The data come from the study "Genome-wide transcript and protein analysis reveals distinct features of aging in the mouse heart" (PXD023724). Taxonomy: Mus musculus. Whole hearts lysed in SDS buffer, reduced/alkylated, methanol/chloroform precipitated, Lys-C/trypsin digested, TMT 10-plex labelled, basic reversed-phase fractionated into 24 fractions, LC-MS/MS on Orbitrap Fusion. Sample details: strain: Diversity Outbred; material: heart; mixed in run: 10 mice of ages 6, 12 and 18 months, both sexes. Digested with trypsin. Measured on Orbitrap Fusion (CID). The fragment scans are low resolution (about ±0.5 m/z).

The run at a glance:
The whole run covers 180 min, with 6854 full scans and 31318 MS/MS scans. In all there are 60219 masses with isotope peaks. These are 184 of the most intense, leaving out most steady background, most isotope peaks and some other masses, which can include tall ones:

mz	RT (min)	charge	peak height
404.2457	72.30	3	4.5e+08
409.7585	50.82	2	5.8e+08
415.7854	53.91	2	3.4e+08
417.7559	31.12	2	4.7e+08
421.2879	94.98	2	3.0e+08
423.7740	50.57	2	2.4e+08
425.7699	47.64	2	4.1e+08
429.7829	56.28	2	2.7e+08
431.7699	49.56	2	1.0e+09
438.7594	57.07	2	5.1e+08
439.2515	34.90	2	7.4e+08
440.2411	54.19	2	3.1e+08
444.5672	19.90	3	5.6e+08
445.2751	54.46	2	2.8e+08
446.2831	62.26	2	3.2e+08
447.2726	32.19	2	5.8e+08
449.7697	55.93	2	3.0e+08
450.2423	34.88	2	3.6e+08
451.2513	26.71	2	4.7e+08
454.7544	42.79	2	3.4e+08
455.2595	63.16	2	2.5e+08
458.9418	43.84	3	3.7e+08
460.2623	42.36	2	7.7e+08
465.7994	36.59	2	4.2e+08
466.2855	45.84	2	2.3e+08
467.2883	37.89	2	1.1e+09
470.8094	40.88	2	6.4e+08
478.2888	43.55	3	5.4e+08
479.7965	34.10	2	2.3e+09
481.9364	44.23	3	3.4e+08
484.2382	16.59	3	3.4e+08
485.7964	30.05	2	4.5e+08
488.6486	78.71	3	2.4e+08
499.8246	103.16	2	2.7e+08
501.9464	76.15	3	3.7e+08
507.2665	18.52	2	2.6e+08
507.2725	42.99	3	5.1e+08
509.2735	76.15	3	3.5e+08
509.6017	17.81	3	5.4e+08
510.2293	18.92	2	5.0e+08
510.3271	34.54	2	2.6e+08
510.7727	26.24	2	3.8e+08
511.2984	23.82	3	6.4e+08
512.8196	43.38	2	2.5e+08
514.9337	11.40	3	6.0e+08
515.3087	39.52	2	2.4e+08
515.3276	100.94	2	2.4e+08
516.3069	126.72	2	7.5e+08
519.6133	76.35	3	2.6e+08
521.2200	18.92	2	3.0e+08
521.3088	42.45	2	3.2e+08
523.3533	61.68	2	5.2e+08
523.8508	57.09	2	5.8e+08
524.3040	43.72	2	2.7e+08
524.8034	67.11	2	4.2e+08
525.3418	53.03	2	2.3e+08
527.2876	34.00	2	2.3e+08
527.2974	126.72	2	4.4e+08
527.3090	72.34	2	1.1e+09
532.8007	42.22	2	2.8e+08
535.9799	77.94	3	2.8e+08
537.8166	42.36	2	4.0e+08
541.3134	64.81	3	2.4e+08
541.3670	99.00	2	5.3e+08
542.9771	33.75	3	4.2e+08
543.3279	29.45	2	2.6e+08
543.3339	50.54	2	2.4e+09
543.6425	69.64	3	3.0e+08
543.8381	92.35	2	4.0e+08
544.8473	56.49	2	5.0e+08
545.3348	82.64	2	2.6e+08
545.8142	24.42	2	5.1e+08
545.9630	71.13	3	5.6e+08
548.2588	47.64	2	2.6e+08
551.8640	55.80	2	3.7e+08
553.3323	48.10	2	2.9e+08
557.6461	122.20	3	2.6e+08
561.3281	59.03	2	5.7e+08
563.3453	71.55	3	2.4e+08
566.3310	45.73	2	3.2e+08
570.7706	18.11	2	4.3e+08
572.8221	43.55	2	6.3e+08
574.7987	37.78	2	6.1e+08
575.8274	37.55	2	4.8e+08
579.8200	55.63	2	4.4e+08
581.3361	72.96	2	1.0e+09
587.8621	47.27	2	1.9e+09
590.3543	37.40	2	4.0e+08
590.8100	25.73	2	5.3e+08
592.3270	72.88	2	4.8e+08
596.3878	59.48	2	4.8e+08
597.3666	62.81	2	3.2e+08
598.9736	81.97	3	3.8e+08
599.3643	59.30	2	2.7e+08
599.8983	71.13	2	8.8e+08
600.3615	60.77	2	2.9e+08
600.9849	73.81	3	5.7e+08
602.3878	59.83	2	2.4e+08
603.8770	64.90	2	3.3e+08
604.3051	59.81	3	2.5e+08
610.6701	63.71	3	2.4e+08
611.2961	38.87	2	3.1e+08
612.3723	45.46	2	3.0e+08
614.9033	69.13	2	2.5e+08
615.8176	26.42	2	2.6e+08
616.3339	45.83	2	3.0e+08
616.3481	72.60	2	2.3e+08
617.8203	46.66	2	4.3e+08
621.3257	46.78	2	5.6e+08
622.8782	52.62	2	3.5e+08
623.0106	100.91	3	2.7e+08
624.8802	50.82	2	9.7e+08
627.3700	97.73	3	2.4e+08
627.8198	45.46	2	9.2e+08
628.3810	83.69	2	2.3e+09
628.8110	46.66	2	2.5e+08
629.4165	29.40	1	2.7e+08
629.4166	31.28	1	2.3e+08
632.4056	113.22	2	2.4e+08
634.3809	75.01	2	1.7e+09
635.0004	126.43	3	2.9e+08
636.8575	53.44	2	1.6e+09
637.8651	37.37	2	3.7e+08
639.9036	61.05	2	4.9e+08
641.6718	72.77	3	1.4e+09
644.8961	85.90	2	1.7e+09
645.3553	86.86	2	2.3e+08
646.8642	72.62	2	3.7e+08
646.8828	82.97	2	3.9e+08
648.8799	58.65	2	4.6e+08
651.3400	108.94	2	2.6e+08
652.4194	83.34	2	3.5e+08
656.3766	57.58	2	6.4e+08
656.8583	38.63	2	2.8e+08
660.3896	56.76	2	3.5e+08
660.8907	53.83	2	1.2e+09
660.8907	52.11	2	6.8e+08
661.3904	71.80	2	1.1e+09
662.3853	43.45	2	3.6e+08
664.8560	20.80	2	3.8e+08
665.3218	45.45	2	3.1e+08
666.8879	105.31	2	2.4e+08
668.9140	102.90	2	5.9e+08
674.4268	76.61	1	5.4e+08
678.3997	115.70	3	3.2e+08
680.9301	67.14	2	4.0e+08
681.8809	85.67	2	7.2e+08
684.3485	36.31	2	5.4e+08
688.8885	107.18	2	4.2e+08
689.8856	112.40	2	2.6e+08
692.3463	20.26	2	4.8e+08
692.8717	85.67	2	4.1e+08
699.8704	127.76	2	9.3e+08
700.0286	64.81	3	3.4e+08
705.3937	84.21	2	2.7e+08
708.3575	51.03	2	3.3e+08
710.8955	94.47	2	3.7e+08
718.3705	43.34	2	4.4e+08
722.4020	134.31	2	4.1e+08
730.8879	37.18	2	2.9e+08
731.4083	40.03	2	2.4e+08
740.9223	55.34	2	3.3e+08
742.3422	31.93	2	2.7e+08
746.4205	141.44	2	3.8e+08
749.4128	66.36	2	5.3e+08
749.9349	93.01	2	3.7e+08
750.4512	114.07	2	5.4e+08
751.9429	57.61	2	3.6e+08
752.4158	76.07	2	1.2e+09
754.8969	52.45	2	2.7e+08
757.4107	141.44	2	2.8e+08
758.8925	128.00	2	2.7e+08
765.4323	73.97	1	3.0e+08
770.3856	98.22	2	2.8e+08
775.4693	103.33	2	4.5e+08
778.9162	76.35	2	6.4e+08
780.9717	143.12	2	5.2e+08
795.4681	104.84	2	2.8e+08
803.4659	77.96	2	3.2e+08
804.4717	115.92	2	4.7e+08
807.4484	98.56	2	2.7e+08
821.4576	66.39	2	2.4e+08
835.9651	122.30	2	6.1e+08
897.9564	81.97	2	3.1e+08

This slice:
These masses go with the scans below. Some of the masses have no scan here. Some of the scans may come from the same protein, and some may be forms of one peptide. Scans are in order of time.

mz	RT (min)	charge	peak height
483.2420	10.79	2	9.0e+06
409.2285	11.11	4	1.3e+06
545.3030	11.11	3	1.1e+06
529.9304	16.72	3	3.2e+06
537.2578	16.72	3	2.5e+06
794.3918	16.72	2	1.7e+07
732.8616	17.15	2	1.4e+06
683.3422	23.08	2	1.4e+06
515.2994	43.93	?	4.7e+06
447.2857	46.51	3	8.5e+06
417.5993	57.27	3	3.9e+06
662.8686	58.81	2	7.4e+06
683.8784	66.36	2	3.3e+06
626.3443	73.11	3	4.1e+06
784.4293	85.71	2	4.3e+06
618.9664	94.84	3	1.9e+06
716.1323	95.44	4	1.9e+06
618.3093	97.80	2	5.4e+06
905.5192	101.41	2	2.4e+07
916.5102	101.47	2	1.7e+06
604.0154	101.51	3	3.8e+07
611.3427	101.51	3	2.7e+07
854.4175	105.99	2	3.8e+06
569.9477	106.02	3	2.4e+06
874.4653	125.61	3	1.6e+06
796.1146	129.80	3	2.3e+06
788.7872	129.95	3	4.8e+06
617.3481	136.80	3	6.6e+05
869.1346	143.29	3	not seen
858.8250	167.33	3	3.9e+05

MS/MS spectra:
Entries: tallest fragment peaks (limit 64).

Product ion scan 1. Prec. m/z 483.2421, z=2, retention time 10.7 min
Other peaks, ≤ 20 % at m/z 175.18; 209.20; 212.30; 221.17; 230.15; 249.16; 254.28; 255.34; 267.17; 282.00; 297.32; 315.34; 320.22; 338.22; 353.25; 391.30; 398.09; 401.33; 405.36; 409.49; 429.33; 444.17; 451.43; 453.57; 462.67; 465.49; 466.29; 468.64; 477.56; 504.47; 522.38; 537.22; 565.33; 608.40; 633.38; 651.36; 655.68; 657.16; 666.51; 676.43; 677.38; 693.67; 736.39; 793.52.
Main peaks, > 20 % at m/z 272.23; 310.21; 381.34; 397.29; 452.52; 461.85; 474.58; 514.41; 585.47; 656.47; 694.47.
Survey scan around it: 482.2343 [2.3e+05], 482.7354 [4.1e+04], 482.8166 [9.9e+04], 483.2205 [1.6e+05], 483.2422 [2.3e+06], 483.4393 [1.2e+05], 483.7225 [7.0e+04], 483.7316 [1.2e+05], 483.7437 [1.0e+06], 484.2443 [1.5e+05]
Assignments: 175.18 y1, 272.23 y2, 353.25 b2, 401.33 y3, 474.58 precursor-H2O 2+, 514.41 y4, 565.33 b4, 677.38 b5-NH3, 694.47 b5
Rank 1: [+42.0106]-M[+15.9949]YVLEPR, 90%
From: Mesoderm specific transcript (Mest, D3Z383)

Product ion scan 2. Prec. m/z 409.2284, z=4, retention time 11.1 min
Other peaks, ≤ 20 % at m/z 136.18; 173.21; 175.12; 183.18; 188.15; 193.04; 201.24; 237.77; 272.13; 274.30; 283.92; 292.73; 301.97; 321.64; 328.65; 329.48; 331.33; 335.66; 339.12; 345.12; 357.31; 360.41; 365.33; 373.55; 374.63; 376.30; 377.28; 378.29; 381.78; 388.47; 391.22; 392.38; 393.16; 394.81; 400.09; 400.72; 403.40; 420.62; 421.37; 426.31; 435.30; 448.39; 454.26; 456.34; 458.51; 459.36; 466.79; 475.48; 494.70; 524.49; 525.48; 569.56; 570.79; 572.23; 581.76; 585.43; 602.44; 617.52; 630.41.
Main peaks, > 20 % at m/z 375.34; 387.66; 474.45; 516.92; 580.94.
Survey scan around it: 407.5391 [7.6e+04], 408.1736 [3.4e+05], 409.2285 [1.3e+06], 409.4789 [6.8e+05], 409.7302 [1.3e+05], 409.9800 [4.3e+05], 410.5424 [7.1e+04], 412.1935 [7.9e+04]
Assignments: 136.18 Y immonium, 175.12 y1, 274.30 y2, 375.34 y3, 376.30 y3 isotope, 387.66 b8 3+, 420.62 b9 3+, 435.30 b6 2+, 456.34 y4-H2O, 474.45 y4, 475.48 y4 isotope, 516.92 b7 2+, 580.94 b8 2+, 585.43 y5-NH3, 602.44 y5
Rank 1: [+229.1629]-RTHSGTYQVTVR, 85% or something unlisted, 15%
From: Myosin-binding protein C, cardiac-type (Mybpc3, O70468)

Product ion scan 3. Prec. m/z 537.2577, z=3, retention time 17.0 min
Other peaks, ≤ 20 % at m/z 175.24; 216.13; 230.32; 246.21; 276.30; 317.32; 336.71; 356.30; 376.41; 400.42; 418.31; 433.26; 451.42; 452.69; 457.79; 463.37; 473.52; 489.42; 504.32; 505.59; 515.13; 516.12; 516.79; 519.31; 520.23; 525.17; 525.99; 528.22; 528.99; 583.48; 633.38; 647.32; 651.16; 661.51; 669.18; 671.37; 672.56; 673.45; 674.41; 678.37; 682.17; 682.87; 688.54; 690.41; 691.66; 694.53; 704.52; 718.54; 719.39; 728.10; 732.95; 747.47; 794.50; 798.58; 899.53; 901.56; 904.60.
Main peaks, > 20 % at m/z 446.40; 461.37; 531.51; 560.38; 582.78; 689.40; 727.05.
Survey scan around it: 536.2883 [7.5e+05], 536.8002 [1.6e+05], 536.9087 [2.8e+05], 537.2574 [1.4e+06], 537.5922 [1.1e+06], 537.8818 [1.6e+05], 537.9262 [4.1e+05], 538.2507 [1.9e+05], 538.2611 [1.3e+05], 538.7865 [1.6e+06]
Assignments: -
Rank 1: not identified

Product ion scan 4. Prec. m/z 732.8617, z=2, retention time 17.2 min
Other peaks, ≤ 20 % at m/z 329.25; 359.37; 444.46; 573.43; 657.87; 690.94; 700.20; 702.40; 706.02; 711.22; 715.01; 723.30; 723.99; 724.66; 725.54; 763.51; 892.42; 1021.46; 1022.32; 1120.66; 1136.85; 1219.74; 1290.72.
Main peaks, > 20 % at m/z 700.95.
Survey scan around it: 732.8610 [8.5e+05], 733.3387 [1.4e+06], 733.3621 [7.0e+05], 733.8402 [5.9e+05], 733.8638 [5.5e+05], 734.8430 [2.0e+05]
Assignments: 359.37 b1, 444.46 y4, 702.40 y6, 723.99 precursor-H2O 2+, 763.51 b4, 892.42 b5, 1021.46 b6, 1022.32 b6 isotope, 1120.66 b7, 1219.74 b8, 1290.72 b9
Rank 1: [+229.1629]-EQM[+15.9949]EEEVVAR, 90%
From: Myosin-14 (Myh14, Q6URW6)

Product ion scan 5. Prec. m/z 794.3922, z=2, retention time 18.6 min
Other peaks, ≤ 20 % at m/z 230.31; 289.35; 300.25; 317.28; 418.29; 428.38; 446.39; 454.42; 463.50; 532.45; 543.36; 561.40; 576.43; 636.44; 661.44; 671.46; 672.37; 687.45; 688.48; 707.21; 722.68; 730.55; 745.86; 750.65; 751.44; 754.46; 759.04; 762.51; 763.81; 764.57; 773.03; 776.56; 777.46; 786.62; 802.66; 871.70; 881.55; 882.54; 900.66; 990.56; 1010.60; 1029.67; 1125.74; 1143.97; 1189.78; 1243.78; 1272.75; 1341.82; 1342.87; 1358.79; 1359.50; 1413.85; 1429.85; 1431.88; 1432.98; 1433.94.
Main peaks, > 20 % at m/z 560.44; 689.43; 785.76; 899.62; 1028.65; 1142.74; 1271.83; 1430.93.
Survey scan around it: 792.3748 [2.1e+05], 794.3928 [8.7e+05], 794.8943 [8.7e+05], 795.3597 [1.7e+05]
Assignments: 289.35 a1, 300.25 y3-NH3, 317.28 y3 or b1, 446.39 y4 or b2, 532.45 a3, 560.44 y5 or b3, 636.44 y11 2+, 661.44 a4, 689.43 y6 or b4, 785.76 precursor-H2O 2+, 871.70 a6, 899.62 y8, 900.66 y8 isotope, 1028.65 y9, 1029.67 y9 isotope, 1142.74 y10 or b8, 1243.78 a9, 1271.83 b9 or y11, 1342.87 b10, 1413.85 b11
Rank 1: [+229.1629]-SENEPIENEAAR, 99%
From: Succinate--CoA ligase [GDP-forming] subunit beta, mitochondrial (Suclg2, Q9Z2I8)

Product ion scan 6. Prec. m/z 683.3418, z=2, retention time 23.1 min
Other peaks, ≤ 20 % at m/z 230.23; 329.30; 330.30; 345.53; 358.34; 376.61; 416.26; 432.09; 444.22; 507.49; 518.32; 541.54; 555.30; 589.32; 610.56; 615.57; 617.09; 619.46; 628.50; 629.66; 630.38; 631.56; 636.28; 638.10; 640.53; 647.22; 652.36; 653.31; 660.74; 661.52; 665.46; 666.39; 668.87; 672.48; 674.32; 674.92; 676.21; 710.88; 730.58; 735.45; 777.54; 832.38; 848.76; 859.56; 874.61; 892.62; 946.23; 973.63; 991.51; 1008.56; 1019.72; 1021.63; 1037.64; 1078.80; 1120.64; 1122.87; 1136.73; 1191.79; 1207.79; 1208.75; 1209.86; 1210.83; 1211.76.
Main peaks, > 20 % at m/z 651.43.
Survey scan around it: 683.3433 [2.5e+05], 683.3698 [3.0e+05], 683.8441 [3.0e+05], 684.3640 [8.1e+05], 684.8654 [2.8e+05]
Assignments: 329.30 y3-H2O, 358.34 b1, 507.49 y4, 518.32 b2, 631.56 b3, 674.32 precursor-H2O 2+, 730.58 b4, 735.45 y6, 859.56 b5, 1008.56 y8, 1019.72 b6, 1120.64 b7, 1191.79 b8
Rank 1: [+229.1629]-QC[+57.0215]IVEC[+57.0215]TAR, 99%
From: LYR motif-containing protein 1 (Lyrm1, Q9CQB7)

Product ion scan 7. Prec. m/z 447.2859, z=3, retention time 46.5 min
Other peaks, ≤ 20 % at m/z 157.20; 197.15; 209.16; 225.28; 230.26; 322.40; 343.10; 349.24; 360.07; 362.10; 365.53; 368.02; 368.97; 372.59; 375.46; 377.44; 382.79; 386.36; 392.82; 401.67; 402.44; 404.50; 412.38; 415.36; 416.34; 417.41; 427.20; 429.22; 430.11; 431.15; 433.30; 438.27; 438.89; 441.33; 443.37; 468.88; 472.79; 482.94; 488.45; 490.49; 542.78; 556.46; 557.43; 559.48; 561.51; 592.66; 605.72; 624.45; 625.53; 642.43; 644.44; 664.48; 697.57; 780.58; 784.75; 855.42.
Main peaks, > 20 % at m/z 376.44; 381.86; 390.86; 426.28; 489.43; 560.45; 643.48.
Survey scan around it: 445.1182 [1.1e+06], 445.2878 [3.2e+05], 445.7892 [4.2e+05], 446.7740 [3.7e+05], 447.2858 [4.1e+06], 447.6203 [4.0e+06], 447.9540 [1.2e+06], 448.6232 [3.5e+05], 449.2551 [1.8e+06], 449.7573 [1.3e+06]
Assignments: 349.24 y4 2+, 376.44 y1, 377.44 y1 isotope, 381.86 b5-H2O 2+, 390.86 b5 2+, 392.82 y5 2+, 415.36 a2, 426.28 b6 2+, 441.33 precursor-H2O 3+, 482.94 b7 2+, 489.43 y2, 490.49 y2 isotope, 556.46 b3, 557.43 b3 isotope, 560.45 y3, 561.51 y3 isotope, 625.53 b4-H2O, 643.48 b4, 644.44 b4 isotope, 697.57 y4, 780.58 b5
Rank 1: [+229.1629]-NVLSHAIK[+229.1629], 99%
From: DnaJ homolog subfamily C member 28 (Dnajc28, Q8VCE1)

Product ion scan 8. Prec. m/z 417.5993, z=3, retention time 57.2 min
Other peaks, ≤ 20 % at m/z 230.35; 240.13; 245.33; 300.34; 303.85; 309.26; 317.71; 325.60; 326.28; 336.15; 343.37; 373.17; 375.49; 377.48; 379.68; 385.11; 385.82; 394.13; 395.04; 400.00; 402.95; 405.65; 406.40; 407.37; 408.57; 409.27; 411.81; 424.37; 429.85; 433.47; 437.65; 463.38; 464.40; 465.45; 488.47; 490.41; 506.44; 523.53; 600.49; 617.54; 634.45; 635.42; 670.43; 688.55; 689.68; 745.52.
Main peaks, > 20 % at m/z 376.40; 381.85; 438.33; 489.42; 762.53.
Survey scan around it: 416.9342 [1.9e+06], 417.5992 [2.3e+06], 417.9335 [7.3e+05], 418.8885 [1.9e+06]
Assignments: 245.33 y2 2+, 317.71 b4 2+, 376.40 y1, 377.48 y1 isotope, 381.85 b5 2+, 438.33 b6 2+, 489.42 y2, 490.41 y2 isotope, 506.44 b2, 600.49 y3-NH3, 617.54 y3, 634.45 b4, 635.42 b4 isotope, 745.52 y5, 762.53 b5
Rank 1: [+229.1629]-LYGAQIK[+229.1629], 99%
From: CBY1-interacting BAR domain-containing protein 2 (Cibar2, Q3V2J0)

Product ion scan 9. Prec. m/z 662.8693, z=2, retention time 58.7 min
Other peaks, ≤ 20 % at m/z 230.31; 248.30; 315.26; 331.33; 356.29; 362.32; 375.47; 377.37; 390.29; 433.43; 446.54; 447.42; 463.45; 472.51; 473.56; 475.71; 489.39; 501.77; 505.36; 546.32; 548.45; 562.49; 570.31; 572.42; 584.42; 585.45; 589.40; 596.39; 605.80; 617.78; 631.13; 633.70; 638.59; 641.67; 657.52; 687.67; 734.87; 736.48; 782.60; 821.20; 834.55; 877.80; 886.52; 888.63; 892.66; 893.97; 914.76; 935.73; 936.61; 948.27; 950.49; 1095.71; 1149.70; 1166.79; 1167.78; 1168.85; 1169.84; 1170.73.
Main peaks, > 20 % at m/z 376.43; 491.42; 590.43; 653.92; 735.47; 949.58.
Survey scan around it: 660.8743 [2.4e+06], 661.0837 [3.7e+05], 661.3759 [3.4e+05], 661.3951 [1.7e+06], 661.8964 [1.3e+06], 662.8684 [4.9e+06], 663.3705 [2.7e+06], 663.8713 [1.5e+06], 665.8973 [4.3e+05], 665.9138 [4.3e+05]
Assignments: 362.32 a1, 376.43 y1, 377.37 y1 isotope, 390.29 b1, 463.45 a2, 491.42 y2 or b2, 562.49 a3, 572.42 b3-H2O, 590.43 b3, 653.92 precursor-H2O 2+, 735.47 y4, 736.48 y4 isotope, 834.55 b5 or y5, 935.73 y6, 936.61 y6 isotope, 949.58 b6, 950.49 b6 isotope
Rank 1: [+229.1629]-C[+57.0215]TVPFDK[+229.1629], 99%
From: SRA stem-loop-interacting RNA-binding protein, mitochondrial (Slirp, Q9D8T7)

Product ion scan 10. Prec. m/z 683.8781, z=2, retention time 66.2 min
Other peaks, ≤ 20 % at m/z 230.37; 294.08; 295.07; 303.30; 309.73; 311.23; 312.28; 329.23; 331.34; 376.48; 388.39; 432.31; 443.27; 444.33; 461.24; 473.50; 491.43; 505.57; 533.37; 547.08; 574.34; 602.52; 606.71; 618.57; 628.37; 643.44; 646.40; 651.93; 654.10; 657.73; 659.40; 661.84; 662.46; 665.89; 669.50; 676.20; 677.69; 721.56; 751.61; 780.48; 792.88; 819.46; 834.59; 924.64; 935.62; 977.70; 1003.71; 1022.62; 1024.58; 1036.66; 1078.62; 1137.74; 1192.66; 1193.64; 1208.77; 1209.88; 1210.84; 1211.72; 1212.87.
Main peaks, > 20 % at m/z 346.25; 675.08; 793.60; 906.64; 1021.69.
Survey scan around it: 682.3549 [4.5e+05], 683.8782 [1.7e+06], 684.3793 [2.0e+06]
Assignments: 303.30 a1, 329.23 y3-NH3, 331.34 b1, 346.25 y3, 432.31 b2, 443.27 y4-H2O, 461.24 y4, 533.37 b3, 574.34 y5, 618.57 a4, 646.40 b4, 675.08 precursor-H2O 2+, 721.56 y6, 793.60 b5, 834.59 y7, 906.64 b6, 935.62 y8, 1003.71 b7-H2O, 1021.69 b7, 1022.62 b7 isotope, 1036.66 y9, 1078.62 b8, 1192.66 b9, 1193.64 b9 isotope
Rank 1: [+229.1629]-TTTIFLN[+0.9840]GNR, 99%
From: Tenascin XB (Tnxb, A0A5F8MPH8)

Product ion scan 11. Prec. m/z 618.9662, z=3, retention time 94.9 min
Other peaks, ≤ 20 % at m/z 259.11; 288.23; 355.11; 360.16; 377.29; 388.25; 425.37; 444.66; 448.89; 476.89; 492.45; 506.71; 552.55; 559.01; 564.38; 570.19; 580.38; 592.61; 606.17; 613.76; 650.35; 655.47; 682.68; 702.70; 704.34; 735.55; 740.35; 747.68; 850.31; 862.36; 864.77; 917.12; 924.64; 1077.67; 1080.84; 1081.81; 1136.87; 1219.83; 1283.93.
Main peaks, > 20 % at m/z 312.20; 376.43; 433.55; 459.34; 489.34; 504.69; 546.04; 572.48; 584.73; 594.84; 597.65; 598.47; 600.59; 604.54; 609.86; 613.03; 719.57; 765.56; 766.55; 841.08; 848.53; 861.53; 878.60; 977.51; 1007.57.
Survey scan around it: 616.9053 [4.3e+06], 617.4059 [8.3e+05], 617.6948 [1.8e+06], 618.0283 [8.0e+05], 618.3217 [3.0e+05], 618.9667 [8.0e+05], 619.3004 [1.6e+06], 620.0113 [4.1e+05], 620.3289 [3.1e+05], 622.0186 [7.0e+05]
Assignments: 312.20 y2, 459.34 y3, 489.34 y7 2+, 504.69 b6 2+, 546.04 y8 2+, 572.48 y4, 613.03 precursor-H2O 3+, 650.35 b3, 719.57 y5, 765.56 b4, 766.55 b4 isotope, 841.08 b11 2+, 848.53 y6, 861.53 b5-NH3, 862.36 b5-NH3 isotope, 878.60 b5, 977.51 y7, 1007.57 b6
Rank 1: [+229.1629]-EYQDIEEM[+15.9949]IFHR, 99%
From: Amine oxidase [copper-containing] 3 (Aoc3, O70423)

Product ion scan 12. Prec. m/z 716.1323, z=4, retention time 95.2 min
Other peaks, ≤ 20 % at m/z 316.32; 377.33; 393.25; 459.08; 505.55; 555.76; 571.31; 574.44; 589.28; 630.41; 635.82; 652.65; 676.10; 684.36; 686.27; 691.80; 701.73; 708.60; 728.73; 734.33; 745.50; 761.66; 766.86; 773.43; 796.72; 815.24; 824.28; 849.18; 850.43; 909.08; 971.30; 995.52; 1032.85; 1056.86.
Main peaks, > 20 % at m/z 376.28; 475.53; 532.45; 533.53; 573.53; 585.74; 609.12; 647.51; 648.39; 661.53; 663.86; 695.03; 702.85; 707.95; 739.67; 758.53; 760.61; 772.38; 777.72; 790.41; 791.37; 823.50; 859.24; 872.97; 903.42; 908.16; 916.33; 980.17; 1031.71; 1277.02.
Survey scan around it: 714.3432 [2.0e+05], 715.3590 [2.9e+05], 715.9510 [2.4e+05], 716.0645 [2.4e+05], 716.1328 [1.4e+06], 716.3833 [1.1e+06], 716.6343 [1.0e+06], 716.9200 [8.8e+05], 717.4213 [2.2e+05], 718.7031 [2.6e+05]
Assignments: 376.28 y1 or a2, 475.53 y2, 532.45 y3 or b3, 647.51 y4, 648.39 y4 isotope, 661.53 b4, 691.80 y16 3+, 701.73 b16 3+, 760.61 y5, 761.66 y5 isotope, 777.72 y18 3+ or b18 3+, 790.41 b5, 791.37 b5 isotope, 796.72 b19 3+, 823.50 y12 2+, 849.18 b13-H2O 2+ or y20 3+, 859.24 y13 2+, 903.42 b6, 916.33 y14 2+, 980.17 y15 2+, 1031.71 b7, 1032.85 b7 isotope, 1277.02 y9
Rank 1: [+229.1629]-SSQEELQNALQQEHHIIDGVK[+229.1629], 99%
From: SRA stem-loop-interacting RNA-binding protein, mitochondrial (Slirp, Q9D8T7)

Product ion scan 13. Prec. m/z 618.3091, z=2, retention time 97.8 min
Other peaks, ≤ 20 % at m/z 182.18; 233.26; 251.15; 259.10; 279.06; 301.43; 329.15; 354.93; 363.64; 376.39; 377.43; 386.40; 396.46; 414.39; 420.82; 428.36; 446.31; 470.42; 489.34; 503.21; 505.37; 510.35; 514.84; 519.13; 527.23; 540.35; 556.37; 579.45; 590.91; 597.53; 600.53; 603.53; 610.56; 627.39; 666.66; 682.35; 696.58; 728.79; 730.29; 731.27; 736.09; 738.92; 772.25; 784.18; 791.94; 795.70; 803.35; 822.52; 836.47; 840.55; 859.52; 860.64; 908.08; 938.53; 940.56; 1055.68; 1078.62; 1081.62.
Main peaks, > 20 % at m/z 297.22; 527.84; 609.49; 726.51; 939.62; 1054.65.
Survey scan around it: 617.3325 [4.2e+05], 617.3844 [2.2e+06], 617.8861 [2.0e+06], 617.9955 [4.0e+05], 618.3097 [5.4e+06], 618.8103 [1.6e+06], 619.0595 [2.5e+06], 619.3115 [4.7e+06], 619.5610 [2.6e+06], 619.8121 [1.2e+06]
Assignments: 182.18 y1, 297.22 y2, 510.35 y4, 627.39 b3, 726.51 b4, 822.52 b5-H2O, 840.55 b5, 939.62 b6, 940.56 b6 isotope, 1054.65 b7, 1055.68 b7 isotope
Rank 1: [+229.1629]-FYSVNVDY, 99%
From: Cytochrome c oxidase subunit NDUFA4 (Ndufa4, Q62425)

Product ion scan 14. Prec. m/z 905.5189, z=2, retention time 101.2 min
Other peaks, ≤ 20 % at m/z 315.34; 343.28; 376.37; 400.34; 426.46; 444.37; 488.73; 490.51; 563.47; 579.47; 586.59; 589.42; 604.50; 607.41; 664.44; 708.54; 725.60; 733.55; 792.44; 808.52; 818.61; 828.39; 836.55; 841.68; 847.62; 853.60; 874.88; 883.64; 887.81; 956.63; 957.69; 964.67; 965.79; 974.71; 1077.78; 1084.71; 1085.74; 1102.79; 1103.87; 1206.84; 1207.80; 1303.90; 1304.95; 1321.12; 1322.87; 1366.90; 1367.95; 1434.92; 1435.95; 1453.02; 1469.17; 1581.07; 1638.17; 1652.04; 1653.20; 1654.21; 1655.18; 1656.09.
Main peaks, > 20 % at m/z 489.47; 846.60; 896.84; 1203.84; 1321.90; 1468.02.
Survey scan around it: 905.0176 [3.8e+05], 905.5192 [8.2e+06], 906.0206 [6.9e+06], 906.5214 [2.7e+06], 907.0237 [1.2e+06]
Assignments: 315.34 a1, 343.28 b1, 376.37 y1, 426.46 b2-H2O, 444.37 b2, 489.47 y2, 490.51 y2 isotope, 579.47 a3, 586.59 y3-H2O, 589.42 b3-H2O, 604.50 y3, 607.41 b3, 708.54 b4, 733.55 y4, 808.52 a5, 818.61 b5-H2O, 836.55 b5, 846.60 y5, 847.62 y5 isotope, 896.84 precursor-H2O 2+, 956.63 y6-H2O, 957.69 y6-NH3, 964.67 b6, 965.79 b6 isotope, 974.71 y6, 1077.78 b7, 1084.71 y7-H2O, 1085.74 y7-NH3, 1102.79 y7, 1103.87 y7 isotope, 1203.84 y8, 1206.84 b8, 1207.80 b8 isotope, 1303.90 b9-H2O, 1321.90 b9, 1322.87 b9 isotope, 1366.90 y9, 1367.95 y9 isotope, 1434.92 b10, 1435.95 b10 isotope, 1468.02 y10, 1469.17 y10 isotope
Rank 1: [+229.1629]-LTYTQQLEDLK[+229.1629], 99%
From: Myosin-7 (Myh7, Q91Z83)

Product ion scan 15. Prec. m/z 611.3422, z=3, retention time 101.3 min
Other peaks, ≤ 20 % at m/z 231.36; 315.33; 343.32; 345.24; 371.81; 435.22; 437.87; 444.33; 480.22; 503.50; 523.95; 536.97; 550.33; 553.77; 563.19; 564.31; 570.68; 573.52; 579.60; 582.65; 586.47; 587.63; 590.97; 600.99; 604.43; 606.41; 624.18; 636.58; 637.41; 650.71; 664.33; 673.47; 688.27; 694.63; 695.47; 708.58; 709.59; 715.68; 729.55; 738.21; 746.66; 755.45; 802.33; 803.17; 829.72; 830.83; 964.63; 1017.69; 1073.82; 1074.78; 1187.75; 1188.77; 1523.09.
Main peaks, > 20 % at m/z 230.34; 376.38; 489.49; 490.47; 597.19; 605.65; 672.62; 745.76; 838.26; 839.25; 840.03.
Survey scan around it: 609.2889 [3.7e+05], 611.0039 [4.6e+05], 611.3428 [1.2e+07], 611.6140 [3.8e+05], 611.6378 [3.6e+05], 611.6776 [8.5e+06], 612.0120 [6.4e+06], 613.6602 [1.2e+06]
Relative to scan 14, the neutral mass is about 21.98 Da heavier. Recurring here: that scan's b1, b2, b4, b6, y1, y2 and y3. Moved by the same mass: that scan's y4 to 755.45.
Assignments: 315.33 a1, 343.32 b1, 376.38 y1, 444.33 b2, 489.49 y2, 490.47 y2 isotope, 563.19 y7 2+, 586.47 y3-H2O, 587.63 y3-H2O isotope, 604.43 y3, 605.65 precursor-H2O 3+, 672.62 b9 2+, 708.58 b4, 745.76 y10 2+, 755.45 y4, 964.63 b6
Rank 1: [+229.1629]-LTYTQQLEDLK[+229.1629] + a sodium ion in place of a proton (+21.982 Da) (site open), 90%
From: Myosin-7 (Myh7, Q91Z83)

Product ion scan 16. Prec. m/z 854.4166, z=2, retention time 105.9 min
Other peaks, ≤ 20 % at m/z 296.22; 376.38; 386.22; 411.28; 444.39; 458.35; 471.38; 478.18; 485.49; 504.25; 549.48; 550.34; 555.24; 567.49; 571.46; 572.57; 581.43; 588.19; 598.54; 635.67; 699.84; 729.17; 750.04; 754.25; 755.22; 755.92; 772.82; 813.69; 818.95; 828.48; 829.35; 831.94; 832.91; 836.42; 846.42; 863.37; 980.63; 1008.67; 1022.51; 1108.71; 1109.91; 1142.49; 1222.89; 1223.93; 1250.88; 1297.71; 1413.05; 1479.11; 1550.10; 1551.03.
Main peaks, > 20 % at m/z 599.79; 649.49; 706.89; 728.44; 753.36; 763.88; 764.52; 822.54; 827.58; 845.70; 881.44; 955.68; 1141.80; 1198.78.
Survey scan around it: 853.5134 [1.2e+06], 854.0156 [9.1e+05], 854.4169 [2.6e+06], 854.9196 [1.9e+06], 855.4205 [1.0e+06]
Assignments: 296.22 y2, 411.28 y3, 444.39 b2, 549.48 y5-H2O, 567.49 y5, 571.46 b7 2+, 581.43 b3, 649.49 b9 2+, 706.89 b10 2+, 728.44 b4, 753.36 y6, 754.25 y6 isotope, 763.88 b11 2+, 827.58 b5, 828.48 b5 isotope, 845.70 precursor-H2O 2+, 863.37 y7-H2O, 881.44 y7, 955.68 b6, 980.63 y8, 1141.80 b7, 1198.78 b8, 1297.71 b9, 1413.05 b10
Rank 1: [+229.1629]-VDHFVQWGVDNY, 99%
From: MICOS complex subunit Mic26 (Apoo, Q9DCZ4)

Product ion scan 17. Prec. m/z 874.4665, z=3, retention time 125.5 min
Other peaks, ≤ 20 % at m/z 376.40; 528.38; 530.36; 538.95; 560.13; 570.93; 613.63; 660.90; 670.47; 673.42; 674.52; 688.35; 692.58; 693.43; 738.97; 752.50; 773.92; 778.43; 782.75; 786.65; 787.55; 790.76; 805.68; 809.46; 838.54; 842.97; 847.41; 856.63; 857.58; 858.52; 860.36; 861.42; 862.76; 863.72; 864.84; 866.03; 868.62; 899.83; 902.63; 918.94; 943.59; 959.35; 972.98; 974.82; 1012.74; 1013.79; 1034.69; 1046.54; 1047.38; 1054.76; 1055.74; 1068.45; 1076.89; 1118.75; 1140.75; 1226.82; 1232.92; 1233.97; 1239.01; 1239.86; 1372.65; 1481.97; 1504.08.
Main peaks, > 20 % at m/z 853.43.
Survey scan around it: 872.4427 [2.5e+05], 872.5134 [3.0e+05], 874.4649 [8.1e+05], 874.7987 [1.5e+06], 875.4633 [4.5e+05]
Assignments: 376.40 y1, 530.36 y3, 673.42 b5, 674.52 b5 isotope, 692.58 y11 2+, 752.50 b12 2+, 786.65 b6, 787.55 b6 isotope, 790.76 y5, 805.68 y13 2+, 899.83 b7, 1012.74 b8, 1013.79 b8 isotope, 1118.75 y9, 1239.01 b10, 1504.08 b12
Rank 1: [+229.1629]-SGLGELILPENEPGSSIM[+15.9949]PGK[+229.1629] + a sodium ion in place of a proton (+21.982 Da) (site open), 55% or [+229.1629]-SGLGELILPENEP[+15.9949]GSSIMPGK[+229.1629] with a sodium ion in place of a proton (+21.982 Da) (unlocalised), 35%
From: Fumarate hydratase, mitochondrial (Fh, P97807)

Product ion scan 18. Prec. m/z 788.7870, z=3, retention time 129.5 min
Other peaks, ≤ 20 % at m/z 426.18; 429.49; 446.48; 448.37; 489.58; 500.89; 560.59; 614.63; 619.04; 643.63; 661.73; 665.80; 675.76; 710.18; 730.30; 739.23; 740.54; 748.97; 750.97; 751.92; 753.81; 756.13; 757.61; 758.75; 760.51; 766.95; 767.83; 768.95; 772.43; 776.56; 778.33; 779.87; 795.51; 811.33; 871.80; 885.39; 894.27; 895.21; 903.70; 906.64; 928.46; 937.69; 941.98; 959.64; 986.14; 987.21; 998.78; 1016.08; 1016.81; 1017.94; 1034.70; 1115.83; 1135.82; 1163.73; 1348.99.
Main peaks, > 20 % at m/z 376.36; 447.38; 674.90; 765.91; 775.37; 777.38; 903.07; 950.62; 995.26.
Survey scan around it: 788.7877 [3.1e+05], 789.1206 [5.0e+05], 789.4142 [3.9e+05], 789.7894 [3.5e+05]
Assignments: 376.36 y1, 429.49 y2-H2O, 447.38 y2, 448.37 y2 isotope, 560.59 y3, 614.63 b4, 643.63 y4-H2O, 661.73 y4, 674.90 b11 2+, 739.23 b12 2+, 757.61 y5-H2O, 775.37 y5, 776.56 y5 isotope, 795.51 b13 2+, 871.80 y6-NH3, 894.27 b15-H2O 2+, 903.07 b15 2+, 906.64 b6, 950.62 b16-H2O 2+, 959.64 b16 2+, 995.26 b17 2+, 998.78 y7-H2O, 1016.81 y7, 1017.94 y7 isotope, 1034.70 b8, 1348.99 b11
Rank 1: [+229.1629]-IGTIYEGASNIQLNTIAK[+229.1629], 99%
From: Short/branched chain specific acyl-CoA dehydrogenase, mitochondrial (Acadsb, Q9DBL1)

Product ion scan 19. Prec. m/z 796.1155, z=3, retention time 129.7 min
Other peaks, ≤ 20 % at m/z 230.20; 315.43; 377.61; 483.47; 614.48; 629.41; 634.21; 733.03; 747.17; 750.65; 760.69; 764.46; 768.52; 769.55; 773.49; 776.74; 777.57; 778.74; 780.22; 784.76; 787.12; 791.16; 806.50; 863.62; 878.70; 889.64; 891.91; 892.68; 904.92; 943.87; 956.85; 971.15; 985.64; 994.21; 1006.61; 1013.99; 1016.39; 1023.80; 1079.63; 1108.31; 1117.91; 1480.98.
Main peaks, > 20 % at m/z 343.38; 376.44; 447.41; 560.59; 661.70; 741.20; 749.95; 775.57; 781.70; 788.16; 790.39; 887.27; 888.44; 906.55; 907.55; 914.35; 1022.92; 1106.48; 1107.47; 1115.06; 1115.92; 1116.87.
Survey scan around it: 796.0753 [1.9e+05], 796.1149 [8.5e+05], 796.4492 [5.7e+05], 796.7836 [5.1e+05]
Assignments: -
Rank 1: unknown

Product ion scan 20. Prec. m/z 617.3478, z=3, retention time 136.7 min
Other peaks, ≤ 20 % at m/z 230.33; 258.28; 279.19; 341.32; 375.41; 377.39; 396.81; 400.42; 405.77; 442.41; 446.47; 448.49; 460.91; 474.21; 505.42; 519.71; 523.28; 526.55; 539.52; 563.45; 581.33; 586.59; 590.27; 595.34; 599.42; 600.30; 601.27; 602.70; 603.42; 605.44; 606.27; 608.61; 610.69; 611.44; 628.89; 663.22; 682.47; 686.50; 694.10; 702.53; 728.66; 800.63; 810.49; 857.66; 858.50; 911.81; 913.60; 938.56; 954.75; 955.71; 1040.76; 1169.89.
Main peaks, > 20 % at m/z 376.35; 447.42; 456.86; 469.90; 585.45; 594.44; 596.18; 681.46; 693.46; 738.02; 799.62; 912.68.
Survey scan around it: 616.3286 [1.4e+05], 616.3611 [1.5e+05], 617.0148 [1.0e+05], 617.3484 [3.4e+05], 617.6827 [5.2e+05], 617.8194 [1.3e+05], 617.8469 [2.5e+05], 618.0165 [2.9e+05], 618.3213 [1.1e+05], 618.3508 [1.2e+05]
Assignments: 341.32 y4 2+, 376.35 y1, 377.39 y1 isotope, 405.77 y5 2+, 442.41 b2, 447.42 y2, 448.49 y2 isotope, 456.86 b6 2+, 460.91 y6-H2O 2+, 469.90 y6 2+, 526.55 y7 2+, 585.45 b8 2+, 594.44 y3, 595.34 y3 isotope, 611.44 precursor-H2O 3+, 628.89 b9 2+, 681.46 y4, 682.47 y4 isotope, 686.50 b4, 693.46 b10-H2O 2+, 702.53 b10 2+, 738.02 b11 2+, 799.62 b5, 800.63 b5 isotope, 810.49 y5, 912.68 b6, 913.60 b6 isotope, 938.56 y6, 1040.76 b7, 1169.89 b8
Rank 1: [+229.1629]-LVEDLIQESM[+15.9949]AK[+229.1629], 99%
From: DnaJ homolog subfamily C member 28 (Dnajc28, Q8VCE1)

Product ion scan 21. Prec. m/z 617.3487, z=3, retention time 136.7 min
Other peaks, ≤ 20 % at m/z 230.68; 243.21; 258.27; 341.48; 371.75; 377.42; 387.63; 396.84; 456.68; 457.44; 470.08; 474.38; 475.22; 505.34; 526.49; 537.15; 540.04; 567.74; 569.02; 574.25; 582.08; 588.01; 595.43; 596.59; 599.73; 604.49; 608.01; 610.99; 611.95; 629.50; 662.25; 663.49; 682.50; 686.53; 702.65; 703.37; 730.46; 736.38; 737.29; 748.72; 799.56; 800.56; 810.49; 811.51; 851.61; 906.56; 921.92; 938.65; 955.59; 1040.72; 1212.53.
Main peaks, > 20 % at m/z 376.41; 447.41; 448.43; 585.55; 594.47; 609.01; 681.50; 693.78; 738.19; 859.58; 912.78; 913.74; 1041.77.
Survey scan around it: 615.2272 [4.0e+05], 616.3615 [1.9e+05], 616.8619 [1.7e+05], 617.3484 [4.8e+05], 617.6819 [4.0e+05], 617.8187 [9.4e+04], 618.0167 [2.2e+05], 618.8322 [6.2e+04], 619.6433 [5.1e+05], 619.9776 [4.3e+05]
Same precursor as scan 20 and at about the same time. Shared peaks include that scan's y2, y3, y4, y4 2+, y5, y6, y6 2+ and y7 2+.
Assignments: 341.48 y4 2+, 376.41 y1, 377.42 y1 isotope, 447.41 y2, 448.43 y2 isotope, 470.08 y6 2+, 526.49 y7 2+, 585.55 b8 2+, 594.47 y3, 595.43 y3 isotope, 663.49 y4-H2O, 681.50 y4, 682.50 y4 isotope, 686.53 b4, 693.78 b10-H2O 2+, 702.65 b10 2+, 738.19 b11 2+, 799.56 b5, 810.49 y5, 811.51 y5 isotope, 912.78 b6, 913.74 b6 isotope, 938.65 y6, 1040.72 b7
Rank 1: [+229.1629]-LVEDLIQESM[+15.9949]AK[+229.1629], 99%
From: DnaJ homolog subfamily C member 28 (Dnajc28, Q8VCE1)

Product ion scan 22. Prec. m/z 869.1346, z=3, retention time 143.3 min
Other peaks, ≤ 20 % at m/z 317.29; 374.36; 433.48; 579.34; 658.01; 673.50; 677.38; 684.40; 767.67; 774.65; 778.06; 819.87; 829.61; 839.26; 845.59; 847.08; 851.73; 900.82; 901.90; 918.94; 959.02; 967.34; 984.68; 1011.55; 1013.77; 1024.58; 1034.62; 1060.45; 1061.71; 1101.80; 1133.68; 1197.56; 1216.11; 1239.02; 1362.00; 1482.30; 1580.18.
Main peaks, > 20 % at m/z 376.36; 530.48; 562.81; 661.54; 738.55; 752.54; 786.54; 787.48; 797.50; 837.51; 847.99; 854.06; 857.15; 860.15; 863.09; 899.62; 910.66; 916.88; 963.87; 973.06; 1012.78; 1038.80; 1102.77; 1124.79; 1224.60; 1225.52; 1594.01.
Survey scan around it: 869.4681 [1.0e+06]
Assignments: -
Rank 1: no peptide assigned

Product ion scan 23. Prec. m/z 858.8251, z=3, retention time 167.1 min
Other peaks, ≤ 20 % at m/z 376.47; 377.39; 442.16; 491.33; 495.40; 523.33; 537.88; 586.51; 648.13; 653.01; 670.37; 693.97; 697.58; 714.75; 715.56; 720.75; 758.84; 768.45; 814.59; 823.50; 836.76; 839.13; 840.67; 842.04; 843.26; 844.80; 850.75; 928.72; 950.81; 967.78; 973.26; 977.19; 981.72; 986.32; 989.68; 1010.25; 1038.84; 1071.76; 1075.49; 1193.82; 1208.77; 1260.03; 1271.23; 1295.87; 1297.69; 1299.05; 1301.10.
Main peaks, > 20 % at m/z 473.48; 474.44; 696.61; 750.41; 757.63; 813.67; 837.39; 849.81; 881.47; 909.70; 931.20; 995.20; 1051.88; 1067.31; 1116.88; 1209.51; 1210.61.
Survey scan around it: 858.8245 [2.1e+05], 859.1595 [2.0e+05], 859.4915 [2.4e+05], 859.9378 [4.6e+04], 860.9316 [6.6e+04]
Assignments: -
Rank 1: no peptide assigned

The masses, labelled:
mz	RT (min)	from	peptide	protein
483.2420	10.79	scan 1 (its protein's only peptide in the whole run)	[+42.0106]-M[+15.9949]YVLEPR	Mest (rests on one peptide)
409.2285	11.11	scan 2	[+229.1629]-RTHSGTYQVTVR	Mybpc3
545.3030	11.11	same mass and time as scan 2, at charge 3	[+229.1629]-RTHSGTYQVTVR	Mybpc3
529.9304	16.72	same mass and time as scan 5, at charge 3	[+229.1629]-SENEPIENEAAR	Suclg2
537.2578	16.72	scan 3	not assigned	-
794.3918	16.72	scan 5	[+229.1629]-SENEPIENEAAR	Suclg2
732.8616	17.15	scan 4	[+229.1629]-EQM[+15.9949]EEEVVAR	Myh14
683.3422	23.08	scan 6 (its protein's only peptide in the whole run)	[+229.1629]-QC[+57.0215]IVEC[+57.0215]TAR	Lyrm1 (rests on one peptide)
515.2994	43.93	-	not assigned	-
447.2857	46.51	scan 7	[+229.1629]-NVLSHAIK[+229.1629]	Dnajc28
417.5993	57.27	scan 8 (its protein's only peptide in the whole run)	[+229.1629]-LYGAQIK[+229.1629]	Cibar2 (rests on one peptide)
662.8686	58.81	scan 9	[+229.1629]-C[+57.0215]TVPFDK[+229.1629]	Slirp
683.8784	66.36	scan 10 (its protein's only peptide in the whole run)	[+229.1629]-TTTIFLN[+0.9840]GNR	Tnxb (rests on one peptide)
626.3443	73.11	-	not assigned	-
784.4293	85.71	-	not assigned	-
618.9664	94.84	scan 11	[+229.1629]-EYQDIEEM[+15.9949]IFHR	Aoc3
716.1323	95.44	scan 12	[+229.1629]-SSQEELQNALQQEHHIIDGVK[+229.1629]	Slirp
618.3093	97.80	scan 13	[+229.1629]-FYSVNVDY	Ndufa4
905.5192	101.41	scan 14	[+229.1629]-LTYTQQLEDLK[+229.1629]	Myh7
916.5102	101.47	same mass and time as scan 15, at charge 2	[+229.1629]-LTYTQQLEDLK[+229.1629] with a sodium ion in place of a proton (+21.982 Da); the site is not settled	Myh7
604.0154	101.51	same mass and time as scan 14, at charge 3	[+229.1629]-LTYTQQLEDLK[+229.1629]	Myh7
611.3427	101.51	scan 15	[+229.1629]-LTYTQQLEDLK[+229.1629] plus a sodium ion in place of a proton (+21.982 Da), site not determined	Myh7
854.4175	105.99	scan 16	[+229.1629]-VDHFVQWGVDNY	Apoo
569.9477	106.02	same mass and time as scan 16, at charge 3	[+229.1629]-VDHFVQWGVDNY	Apoo
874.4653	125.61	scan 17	[+229.1629]-SGLGELILPENEPGSSIM[+15.9949]PGK[+229.1629], carrying a sodium ion in place of a proton (+21.982 Da) at an undetermined site (site uncertain)	Fh
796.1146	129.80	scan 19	not assigned	-
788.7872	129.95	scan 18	[+229.1629]-IGTIYEGASNIQLNTIAK[+229.1629]	Acadsb
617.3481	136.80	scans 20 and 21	[+229.1629]-LVEDLIQESM[+15.9949]AK[+229.1629]	Dnajc28
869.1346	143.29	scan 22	not assigned	-
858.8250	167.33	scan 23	not assigned	-

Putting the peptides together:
- Scans 7, 20 and 21: 2 peptides of DnaJ homolog subfamily C member 28 (Dnajc28, Q8VCE1). These scans cover residues 98-105 and 203-214 of its 385 residues.
- Scans 9 and 12: 2 peptides of SRA stem-loop-interacting RNA-binding protein, mitochondrial (Slirp, Q9D8T7). These scans cover residues 48-54 and 68-88 of its 112 residues.